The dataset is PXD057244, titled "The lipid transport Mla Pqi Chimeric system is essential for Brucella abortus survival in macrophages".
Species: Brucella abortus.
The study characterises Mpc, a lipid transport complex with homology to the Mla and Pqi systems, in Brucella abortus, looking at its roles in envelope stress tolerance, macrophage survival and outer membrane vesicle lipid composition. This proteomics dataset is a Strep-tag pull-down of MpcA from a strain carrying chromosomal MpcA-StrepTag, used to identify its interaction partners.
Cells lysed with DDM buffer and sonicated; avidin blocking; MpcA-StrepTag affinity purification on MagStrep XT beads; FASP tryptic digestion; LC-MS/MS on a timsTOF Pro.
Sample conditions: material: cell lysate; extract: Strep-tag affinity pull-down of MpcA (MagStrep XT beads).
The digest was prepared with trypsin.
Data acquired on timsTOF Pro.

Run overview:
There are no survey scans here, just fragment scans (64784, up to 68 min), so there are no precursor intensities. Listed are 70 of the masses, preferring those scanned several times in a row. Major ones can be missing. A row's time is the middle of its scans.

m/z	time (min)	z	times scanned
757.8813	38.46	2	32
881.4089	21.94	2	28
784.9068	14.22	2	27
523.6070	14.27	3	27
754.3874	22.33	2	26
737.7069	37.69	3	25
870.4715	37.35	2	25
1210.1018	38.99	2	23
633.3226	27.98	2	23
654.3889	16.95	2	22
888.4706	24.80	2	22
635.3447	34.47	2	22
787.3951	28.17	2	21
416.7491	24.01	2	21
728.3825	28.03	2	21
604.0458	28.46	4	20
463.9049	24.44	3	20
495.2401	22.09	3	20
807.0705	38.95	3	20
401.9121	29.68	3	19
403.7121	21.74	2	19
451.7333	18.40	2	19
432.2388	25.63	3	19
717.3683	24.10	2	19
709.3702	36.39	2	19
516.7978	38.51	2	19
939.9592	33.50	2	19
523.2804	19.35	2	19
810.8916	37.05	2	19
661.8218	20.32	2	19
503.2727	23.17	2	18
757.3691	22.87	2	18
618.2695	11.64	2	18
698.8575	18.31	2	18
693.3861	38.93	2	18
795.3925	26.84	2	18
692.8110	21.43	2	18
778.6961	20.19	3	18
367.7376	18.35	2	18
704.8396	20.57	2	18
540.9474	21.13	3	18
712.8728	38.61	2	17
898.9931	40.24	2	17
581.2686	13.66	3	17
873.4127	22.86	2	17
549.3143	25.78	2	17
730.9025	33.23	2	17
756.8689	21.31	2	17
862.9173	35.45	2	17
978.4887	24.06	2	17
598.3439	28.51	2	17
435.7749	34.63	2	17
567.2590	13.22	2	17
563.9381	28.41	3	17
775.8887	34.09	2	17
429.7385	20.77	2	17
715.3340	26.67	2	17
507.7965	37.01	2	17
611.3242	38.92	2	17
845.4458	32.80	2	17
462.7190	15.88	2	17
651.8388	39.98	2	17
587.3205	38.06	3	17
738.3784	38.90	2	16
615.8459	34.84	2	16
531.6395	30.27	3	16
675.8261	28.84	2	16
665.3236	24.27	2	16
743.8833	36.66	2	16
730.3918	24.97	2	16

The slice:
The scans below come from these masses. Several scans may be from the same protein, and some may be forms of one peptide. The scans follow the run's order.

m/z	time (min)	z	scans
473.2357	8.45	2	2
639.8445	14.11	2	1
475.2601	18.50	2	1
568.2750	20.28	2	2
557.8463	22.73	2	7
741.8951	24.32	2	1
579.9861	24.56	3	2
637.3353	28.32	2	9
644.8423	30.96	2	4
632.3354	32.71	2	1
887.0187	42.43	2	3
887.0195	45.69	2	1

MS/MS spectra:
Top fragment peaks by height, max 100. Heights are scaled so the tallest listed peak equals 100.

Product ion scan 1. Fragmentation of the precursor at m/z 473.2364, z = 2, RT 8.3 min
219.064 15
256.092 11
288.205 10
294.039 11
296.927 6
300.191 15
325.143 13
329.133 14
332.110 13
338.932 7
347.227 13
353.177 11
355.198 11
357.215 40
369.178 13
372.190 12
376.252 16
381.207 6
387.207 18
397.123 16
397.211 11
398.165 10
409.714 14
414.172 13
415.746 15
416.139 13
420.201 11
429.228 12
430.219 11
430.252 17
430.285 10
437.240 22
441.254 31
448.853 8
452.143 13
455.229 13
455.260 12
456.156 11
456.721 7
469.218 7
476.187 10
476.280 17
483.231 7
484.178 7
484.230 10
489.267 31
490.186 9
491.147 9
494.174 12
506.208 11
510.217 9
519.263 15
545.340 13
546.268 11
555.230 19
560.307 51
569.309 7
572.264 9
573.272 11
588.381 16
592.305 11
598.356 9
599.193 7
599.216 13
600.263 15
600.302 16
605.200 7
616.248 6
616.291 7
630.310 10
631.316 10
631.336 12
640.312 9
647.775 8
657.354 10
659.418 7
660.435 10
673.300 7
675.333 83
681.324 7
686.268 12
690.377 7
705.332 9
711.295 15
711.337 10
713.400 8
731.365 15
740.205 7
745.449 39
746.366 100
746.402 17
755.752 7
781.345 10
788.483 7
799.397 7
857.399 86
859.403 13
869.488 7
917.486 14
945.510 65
Ion assignments:
- y4, 489.267
- y5 +A, 560.307
- y6 +D, 675.333
- y7 +A, 746.366
- b7, 686.268
- y3-NH3, 357.215
- y8-NH3, 857.399
- b8-H2O, 781.345
- DADN internal, 416.139
Assignment: AQADADNLK (confident)
Protein: HlyD family secretion protein (BruAb2_0846, Q577E6)

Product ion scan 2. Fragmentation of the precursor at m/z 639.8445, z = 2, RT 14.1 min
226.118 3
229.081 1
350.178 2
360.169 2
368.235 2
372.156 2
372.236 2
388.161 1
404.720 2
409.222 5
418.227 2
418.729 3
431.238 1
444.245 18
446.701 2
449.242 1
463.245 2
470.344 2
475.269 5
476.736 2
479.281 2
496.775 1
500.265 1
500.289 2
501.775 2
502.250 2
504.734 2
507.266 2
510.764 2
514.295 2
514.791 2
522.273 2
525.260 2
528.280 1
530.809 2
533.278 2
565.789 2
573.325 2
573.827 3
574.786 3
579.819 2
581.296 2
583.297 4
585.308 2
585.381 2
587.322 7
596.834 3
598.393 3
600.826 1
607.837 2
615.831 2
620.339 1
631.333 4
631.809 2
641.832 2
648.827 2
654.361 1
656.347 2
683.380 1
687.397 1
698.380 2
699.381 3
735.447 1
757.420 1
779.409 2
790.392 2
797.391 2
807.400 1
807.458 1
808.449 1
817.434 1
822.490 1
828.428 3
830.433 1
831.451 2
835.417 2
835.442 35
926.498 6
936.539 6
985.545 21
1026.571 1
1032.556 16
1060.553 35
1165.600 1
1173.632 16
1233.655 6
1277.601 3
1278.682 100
Ion assignments:
- y4, 444.245
- y5 +H, 581.296
- y7 +PT, 779.409
- y10 +TER, 1165.600
- y10++, 583.297
- b4, 500.289
- b6 +PT, 698.380
- b7 +H, 835.442
- b7++, 418.227
- b9 +PQ, 1060.553
- b10 +L, 1173.632
- b10++, 587.322
- y10-NH3++, 574.786
- b7-H2O, 817.434
- b7-H2O++, 409.222
- b9-NH3++, 522.273
- a9, 1032.556
- precursor-NH3++, 631.333
- precursor, 1278.682
Assignment: ITERPTHPQLS (confident)
Protein: HlyD family secretion protein (BruAb2_0846, Q577E6)

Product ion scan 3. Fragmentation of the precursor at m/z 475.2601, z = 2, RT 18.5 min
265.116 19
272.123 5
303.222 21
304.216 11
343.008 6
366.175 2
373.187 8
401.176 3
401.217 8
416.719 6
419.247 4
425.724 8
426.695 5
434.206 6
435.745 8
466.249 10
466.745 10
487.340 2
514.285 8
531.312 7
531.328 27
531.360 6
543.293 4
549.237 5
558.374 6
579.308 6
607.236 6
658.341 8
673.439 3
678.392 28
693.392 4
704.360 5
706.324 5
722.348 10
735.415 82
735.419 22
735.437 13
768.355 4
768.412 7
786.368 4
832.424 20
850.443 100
Ion assignments:
- y4, 531.328
- y5 +F, 678.392
- y6 +G, 735.415
- y7 +D, 850.443
- y7++, 425.724
- b3 +VDG, 272.123
- y3-NH3, 401.217
- y7-H2O, 832.424
- y7-H2O++, 416.719
- precursor-H2O++, 466.249
- precursor-NH3++, 466.745
Assignment: VDGFLDKR (confident)
Protein: HlyD family secretion protein (BruAb2_0846, Q577E6)

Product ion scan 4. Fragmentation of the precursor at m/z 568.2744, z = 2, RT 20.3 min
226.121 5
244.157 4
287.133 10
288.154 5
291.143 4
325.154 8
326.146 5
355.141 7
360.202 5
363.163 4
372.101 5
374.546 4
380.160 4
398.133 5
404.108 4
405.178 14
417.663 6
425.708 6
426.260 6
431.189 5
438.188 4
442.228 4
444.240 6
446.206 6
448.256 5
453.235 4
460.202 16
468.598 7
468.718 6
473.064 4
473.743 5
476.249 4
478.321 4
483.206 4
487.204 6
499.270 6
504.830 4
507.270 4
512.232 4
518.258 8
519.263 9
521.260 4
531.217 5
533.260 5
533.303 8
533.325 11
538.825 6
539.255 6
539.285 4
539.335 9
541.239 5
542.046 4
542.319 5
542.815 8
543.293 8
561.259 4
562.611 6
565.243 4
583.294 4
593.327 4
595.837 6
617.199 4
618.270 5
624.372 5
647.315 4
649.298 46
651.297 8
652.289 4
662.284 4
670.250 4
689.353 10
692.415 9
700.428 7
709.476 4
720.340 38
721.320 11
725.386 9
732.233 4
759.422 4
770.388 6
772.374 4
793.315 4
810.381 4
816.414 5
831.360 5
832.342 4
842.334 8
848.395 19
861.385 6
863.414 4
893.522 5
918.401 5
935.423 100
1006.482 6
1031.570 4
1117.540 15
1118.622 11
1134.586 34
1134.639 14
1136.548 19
Ion assignments:
- y3 +DDR, 405.178
- y4 +L, 518.258
- y5 +M, 649.298
- y5++, 325.154
- y6 +A, 720.340
- y7 +Q, 848.395
- y8 +S, 935.423
- b3 +TVS, 288.154
- y7-NH3, 831.360
- y8-NH3, 918.401
Assignment: TVSQAMLDDR (confident)
Protein: HlyD family secretion protein (BruAb2_0846, Q577E6)

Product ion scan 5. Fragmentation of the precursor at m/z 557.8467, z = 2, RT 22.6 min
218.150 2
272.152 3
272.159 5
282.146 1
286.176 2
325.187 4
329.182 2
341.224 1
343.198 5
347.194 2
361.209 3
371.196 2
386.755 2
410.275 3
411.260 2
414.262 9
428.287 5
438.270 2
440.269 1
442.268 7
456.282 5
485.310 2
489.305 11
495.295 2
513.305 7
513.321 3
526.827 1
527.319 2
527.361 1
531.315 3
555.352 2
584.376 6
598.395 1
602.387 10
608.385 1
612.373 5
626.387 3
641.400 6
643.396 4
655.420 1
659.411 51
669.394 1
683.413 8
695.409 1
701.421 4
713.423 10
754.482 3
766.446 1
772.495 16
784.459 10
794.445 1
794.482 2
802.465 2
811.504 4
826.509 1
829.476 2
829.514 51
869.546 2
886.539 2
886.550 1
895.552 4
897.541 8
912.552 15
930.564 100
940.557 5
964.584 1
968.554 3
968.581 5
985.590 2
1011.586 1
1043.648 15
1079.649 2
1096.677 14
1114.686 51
Ion assignments: none made
Assignment: none found

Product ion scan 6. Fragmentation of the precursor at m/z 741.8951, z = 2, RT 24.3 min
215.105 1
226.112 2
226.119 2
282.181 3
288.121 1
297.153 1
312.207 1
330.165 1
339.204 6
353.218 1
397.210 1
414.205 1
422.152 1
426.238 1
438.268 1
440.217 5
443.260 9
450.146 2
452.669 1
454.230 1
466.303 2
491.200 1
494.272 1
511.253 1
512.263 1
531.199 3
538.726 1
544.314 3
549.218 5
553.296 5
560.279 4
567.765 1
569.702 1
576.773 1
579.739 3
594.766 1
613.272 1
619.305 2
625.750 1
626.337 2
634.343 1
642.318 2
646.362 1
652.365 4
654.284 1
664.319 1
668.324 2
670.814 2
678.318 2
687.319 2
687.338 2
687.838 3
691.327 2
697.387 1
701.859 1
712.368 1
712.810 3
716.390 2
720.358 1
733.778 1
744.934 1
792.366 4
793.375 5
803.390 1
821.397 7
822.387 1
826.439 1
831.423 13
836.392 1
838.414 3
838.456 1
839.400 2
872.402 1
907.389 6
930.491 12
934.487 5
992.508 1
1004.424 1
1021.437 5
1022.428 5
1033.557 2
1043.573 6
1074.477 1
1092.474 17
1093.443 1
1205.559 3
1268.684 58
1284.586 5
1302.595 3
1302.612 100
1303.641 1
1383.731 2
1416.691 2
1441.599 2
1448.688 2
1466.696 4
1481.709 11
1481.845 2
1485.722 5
Ion assignments:
- y4, 443.260
- y5 +T, 544.314
- y7 +AT, 716.390
- y8 +D, 831.423
- y9 +V, 930.491
- y10 +I, 1043.573
- y12 +PQ, 1268.684
- y13 +D, 1383.731
- b2 +VD, 215.105
- b4 +PQ, 440.217
- b5 +I, 553.296
- b6 +V, 652.365
- b8 +DA, 838.414
- y4-NH3, 426.238
- y12-NH3++, 626.337
- b6-H2O, 634.343
- b8-NH3, 821.397
- DAT internal, 288.121
- PAQ internal, 297.153
- PQI internal, 339.204
- PQIV internal, 438.268
- DPQI internal, 454.230
Assignment: VDPQIVDATTPAQK (confident)
Protein: HlyD family secretion protein (BruAb2_0846, Q577E6)
Probably co-isolated: MGC(cam)TVITTVGSNDK [z=2] - b4 450.146, b5 549.218, y6 619.305, y9 934.487, y10 1033.557

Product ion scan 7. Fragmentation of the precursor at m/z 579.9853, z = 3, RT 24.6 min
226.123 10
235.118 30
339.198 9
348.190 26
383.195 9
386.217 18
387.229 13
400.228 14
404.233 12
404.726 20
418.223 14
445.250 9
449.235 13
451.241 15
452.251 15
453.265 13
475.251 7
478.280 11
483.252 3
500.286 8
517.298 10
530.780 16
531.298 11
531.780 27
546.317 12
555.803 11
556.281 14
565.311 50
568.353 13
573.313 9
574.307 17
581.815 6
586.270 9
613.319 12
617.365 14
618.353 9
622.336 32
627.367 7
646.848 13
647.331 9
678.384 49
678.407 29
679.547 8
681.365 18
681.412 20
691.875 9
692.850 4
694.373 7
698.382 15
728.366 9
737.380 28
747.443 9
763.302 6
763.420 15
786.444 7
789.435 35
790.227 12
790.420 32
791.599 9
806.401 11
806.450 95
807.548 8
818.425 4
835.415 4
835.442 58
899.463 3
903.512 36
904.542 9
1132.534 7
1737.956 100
Against scan 2, this peptide measures about 459.26 Da heavier. The peaks in common include scan 2's b4, b6, b7 and b7++. Moved by the same mass: scan 2's y4 to 903.512 (y8 here).
Ion assignments:
- y4, 478.280
- y5 +S, 565.311
- y6 +L, 678.384
- y7 +Q, 806.450
- y8 +P, 903.512
- y8++, 452.251
- b4, 500.286
- b6 +PT, 698.382
- b7 +H, 835.442
- b7++, 418.223
- b9++ +PQ, 530.780
- y7-NH3, 789.435
- b4-NH3, 483.252
- b6-NH3, 681.365
- b7-NH3, 818.425
- b11-NH3++, 622.336
- precursor-NH3+++, 574.307
- LSF internal, 348.190
Assignment: ITERPTHPQLSFVGR (confident)
Protein: HlyD family secretion protein (BruAb2_0846, Q577E6)

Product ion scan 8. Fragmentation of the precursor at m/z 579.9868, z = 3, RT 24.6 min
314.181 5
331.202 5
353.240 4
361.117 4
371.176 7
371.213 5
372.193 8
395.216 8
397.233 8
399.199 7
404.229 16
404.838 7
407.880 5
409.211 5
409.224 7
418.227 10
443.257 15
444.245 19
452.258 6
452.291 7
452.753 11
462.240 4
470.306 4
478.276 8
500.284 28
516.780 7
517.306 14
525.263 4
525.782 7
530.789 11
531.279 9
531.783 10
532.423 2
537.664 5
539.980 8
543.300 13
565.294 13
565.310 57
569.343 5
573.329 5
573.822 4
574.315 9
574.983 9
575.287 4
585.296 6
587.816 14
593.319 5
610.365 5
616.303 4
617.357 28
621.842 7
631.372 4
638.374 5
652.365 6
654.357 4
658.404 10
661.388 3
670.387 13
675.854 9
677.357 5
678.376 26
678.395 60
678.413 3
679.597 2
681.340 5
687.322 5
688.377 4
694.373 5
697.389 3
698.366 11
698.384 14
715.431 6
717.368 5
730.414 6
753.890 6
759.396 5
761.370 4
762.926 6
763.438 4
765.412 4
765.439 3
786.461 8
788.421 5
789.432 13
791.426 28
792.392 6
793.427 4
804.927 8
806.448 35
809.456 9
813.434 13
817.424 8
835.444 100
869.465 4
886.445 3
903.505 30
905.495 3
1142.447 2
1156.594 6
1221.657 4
Same precursor as scan 7 and at about the same time. The peaks in common include that scan's b7, b7++, y4, y5, y6, y7, y8 and y8++.
Ion assignments:
- y4, 478.276
- y5 +S, 565.310
- y6 +L, 678.395
- y7 +Q, 806.448
- y8 +P, 903.505
- y8++, 452.258
- b4, 500.284
- b6 +PT, 698.384
- b7 +H, 835.444
- b7++, 418.227
- y3-NH3, 314.181
- y7-NH3, 789.432
- y7-NH3++, 395.216
- y13-NH3++, 753.890
- b7-H2O++, 409.224
- a6, 670.387
- precursor-NH3+++, 574.315
Assignment: ITERPTHPQLSFVGR (confident)
Protein: HlyD family secretion protein (BruAb2_0846, Q577E6)

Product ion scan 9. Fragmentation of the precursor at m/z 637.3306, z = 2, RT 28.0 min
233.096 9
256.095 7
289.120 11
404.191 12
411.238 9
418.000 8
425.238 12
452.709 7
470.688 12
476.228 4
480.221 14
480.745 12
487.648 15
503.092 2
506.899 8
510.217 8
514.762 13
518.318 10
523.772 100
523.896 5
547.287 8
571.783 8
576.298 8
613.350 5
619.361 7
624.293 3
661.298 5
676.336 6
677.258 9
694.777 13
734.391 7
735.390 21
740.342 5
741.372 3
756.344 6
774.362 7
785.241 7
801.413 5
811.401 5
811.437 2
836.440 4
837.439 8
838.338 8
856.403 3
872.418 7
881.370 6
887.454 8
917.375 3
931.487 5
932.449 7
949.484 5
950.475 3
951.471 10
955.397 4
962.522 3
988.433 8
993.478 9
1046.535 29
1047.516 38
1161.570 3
Ion assignments:
- y4, 518.318
- y5 +T, 619.361
- y6 +D, 734.391
- y8 +NT, 949.484
- y9 +P, 1046.535
- y9++, 523.772
- y8-NH3, 932.449
- y9-H2O++, 514.762
- y10-H2O++, 571.783
Assignment: INPNTDTLMVR (confident)
Protein: HlyD family secretion protein (BruAb2_0846, Q577E6)

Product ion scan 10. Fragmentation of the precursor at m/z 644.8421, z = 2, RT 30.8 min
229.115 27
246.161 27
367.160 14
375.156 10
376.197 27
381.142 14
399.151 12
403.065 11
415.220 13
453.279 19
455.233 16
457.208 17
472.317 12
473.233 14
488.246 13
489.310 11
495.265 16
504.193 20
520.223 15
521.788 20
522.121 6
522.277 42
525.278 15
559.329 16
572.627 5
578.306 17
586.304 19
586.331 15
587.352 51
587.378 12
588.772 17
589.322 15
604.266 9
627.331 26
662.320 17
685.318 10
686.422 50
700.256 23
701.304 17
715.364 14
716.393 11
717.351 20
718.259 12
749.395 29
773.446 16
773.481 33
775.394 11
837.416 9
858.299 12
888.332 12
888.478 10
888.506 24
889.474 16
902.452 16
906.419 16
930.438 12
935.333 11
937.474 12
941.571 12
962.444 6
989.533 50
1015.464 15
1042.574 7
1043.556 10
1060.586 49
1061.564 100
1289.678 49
Ion assignments:
- y2 +AR, 246.161
- y4 +LI, 472.317
- y5 +D, 587.352
- y6 +V, 686.422
- y7 +S, 773.446
- y8 +D, 888.478
- y9 +T, 989.533
- y9++, 495.265
- b2 +VE, 229.115
- b9, 930.438
- y10-NH3, 1043.556
- y10-H2O++, 521.788
- y10-NH3++, 522.277
- y11-H2O++, 586.304
- SVDL internal, 415.220
Assignment: VEATDSVDLIAR (confident)
Protein: HlyD family secretion protein (BruAb2_0846, Q577E6)

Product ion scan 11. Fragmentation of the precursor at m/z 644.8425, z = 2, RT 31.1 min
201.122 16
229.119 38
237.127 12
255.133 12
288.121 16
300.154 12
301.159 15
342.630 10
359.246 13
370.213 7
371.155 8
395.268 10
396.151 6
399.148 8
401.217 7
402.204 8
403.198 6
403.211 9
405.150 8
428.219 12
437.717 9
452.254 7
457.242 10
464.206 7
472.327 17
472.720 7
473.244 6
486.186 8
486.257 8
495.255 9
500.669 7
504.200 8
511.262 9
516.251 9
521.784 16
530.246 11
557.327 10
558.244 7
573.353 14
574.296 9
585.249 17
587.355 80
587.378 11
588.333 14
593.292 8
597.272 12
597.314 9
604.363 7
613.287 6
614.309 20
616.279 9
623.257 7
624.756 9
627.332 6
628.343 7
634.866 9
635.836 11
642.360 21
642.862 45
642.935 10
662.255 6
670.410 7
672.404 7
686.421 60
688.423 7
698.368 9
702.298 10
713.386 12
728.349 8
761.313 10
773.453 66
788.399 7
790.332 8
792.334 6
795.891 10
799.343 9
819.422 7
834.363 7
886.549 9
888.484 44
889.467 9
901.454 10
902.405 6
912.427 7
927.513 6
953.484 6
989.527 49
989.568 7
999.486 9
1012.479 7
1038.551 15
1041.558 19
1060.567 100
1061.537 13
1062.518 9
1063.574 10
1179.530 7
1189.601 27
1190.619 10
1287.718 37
Same precursor as scan 10 and at about the same time. The peaks in common include scan 10's b2, y4, y5, y6, y7, y8 and y9.
Ion assignments:
- y3 +IAR, 359.246
- y4 +L, 472.327
- y5 +D, 587.355
- y6 +V, 686.421
- y7 +S, 773.453
- y8 +D, 888.484
- y9 +T, 989.527
- y10 +A, 1060.567
- y11 +E, 1189.601
- b2 +VE, 229.119
- b3 +A, 300.154
- y9-H2O++, 486.257
- y10-H2O++, 521.784
- b6-H2O, 585.249
- b8-H2O, 799.343
- b9-H2O, 912.427
- a2, 201.122
- precursor-H2O++, 635.836
- ATD internal, 288.121
Assignment: VEATDSVDLIAR (confident)
Protein: HlyD family secretion protein (BruAb2_0846, Q577E6)

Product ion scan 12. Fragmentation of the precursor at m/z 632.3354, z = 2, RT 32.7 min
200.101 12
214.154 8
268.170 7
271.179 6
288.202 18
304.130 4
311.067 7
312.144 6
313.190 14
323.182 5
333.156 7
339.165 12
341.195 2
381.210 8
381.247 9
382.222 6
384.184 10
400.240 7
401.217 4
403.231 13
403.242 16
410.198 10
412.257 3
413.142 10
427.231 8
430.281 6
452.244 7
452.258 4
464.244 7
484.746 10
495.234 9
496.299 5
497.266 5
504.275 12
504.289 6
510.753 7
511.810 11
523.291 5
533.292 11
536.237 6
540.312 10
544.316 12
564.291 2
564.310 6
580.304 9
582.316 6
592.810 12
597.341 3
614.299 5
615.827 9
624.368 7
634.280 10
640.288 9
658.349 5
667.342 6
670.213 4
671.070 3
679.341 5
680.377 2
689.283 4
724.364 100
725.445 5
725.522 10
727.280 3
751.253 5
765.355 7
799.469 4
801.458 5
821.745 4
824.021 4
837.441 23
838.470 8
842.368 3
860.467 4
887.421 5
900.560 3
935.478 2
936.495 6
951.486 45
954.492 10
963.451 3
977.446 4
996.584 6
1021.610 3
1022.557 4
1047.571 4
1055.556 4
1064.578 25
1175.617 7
Ion assignments:
- y2 +IR, 288.202
- y3 +D, 403.231
- y4 +T, 504.275
- y5 +Y, 667.342
- y6 +G, 724.364
- y7 +L, 837.441
- y8 +N, 951.486
- y9 +I, 1064.578
- b2 +AQ, 200.101
- b3 +I, 313.190
- b4 +N, 427.231
- b5 +L, 540.312
- b6 +G, 597.341
- y2-NH3, 271.179
- y10-NH3, 1175.617
- b4-NH3, 410.198
- b5-NH3, 523.291
- b6-NH3, 580.304
Assignment: AQINLGYTDIR (confident)
Protein: HlyD family secretion protein (BruAb2_0846, Q577E6)

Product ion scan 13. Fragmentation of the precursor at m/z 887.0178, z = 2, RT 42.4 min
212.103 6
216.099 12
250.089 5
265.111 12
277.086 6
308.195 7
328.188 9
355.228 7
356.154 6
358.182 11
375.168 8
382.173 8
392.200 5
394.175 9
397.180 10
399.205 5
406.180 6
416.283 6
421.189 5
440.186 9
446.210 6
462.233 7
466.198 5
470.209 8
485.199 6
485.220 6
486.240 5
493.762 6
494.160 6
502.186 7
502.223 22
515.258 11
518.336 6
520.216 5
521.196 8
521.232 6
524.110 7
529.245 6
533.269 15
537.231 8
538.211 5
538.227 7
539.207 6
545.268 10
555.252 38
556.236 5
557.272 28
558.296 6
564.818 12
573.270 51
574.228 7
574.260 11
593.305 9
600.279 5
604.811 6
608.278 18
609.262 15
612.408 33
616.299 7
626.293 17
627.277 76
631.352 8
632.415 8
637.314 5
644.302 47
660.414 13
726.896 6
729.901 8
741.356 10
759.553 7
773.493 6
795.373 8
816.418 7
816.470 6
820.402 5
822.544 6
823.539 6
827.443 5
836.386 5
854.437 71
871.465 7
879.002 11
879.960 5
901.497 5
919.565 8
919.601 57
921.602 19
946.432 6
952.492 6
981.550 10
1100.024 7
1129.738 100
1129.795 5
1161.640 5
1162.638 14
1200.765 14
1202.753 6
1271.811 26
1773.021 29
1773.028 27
Ion assignments:
- y4, 416.283
- y6 +PV, 612.408
- y8 +PI, 822.544
- y9 +P, 919.601
- y11 +PL, 1129.738
- y12 +A, 1200.765
- y13 +A, 1271.811
- b5, 502.223
- b6 +A, 573.270
- b7 +A, 644.302
- b8 +P, 741.356
- b9 +L, 854.437
- b12 +PPI, 1161.640
- b4-H2O, 356.154
- b5-NH3, 485.199
- b6-H2O, 555.252
- b6-NH3, 556.236
- b7-H2O, 626.293
- b7-NH3, 627.277
- a6, 545.268
- precursor, 1773.028
- SQ internal, 216.099
- PLP internal, 308.195
- PLPPI internal, 518.336
Assignment: SASQQAAPLPPIPVGVIK (probable)
Protein: HlyD family secretion protein (BruAb2_0846, Q577E6)

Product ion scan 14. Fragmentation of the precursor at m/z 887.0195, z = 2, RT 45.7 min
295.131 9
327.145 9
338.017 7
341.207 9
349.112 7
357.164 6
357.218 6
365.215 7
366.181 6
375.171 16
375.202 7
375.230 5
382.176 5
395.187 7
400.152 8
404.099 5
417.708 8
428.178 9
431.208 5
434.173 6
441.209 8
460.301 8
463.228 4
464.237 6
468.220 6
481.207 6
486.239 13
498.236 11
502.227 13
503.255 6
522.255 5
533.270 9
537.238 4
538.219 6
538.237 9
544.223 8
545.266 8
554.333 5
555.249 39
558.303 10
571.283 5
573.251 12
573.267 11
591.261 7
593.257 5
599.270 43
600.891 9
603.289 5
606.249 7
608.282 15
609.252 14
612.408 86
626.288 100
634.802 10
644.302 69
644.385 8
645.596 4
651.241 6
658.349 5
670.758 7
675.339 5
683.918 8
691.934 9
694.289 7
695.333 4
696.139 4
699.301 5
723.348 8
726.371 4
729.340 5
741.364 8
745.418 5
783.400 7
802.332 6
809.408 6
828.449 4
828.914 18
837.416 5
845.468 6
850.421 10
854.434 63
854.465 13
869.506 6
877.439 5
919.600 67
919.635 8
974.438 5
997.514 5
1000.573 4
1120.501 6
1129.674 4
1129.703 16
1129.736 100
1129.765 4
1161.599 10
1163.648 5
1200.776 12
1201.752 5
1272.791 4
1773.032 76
Same precursor as scan 13, but 3 min later. Recurring here: scan 13's b5, b6, b7, b9, y6, y9, y11 and y12.
Ion assignments:
- y6, 612.408
- y9 +PPI, 919.600
- y9++, 460.301
- y11 +PL, 1129.736
- y12 +A, 1200.776
- y12++, 600.891
- b5, 502.227
- b6 +A, 573.267
- b7 +A, 644.302
- b9 +PL, 854.434
- y14-NH3++, 691.934
- b6-H2O, 555.249
- b7-H2O, 626.288
- b8-H2O, 723.348
- b9-NH3, 837.416
- a6, 545.266
- precursor, 1773.032
Assignment: SASQQAAPLPPIPVGVIK (probable)
Protein: HlyD family secretion protein (BruAb2_0846, Q577E6)

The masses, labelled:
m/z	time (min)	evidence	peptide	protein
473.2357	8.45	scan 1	AQADADNLK	HlyD family secretion protein (Q577E6)
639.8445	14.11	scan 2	ITERPTHPQLS	HlyD family secretion protein (Q577E6)
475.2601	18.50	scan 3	VDGFLDKR	HlyD family secretion protein (Q577E6)
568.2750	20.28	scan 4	TVSQAMLDDR	HlyD family secretion protein (Q577E6)
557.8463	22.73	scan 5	unassigned	-
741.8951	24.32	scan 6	VDPQIVDATTPAQK	HlyD family secretion protein (Q577E6)
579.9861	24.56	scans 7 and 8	ITERPTHPQLSFVGR	HlyD family secretion protein (Q577E6)
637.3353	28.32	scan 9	INPNTDTLMVR	HlyD family secretion protein (Q577E6)
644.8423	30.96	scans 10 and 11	VEATDSVDLIAR	HlyD family secretion protein (Q577E6)
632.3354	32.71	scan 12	AQINLGYTDIR	HlyD family secretion protein (Q577E6)
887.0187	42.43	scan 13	SASQQAAPLPPIPVGVIK	HlyD family secretion protein (Q577E6)
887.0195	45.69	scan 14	SASQQAAPLPPIPVGVIK	HlyD family secretion protein (Q577E6)

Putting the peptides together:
- Scans 1, 2, 3, 4, 6, 7, 8, 9, 10, 11, 12, 13 and 14: 10 peptides of HlyD family secretion protein (BruAb2_0846, Q577E6). These scans cover residues 51-103, 139-147, 161-170, 191-201, 287-297 and 392-405 of its 411 residues.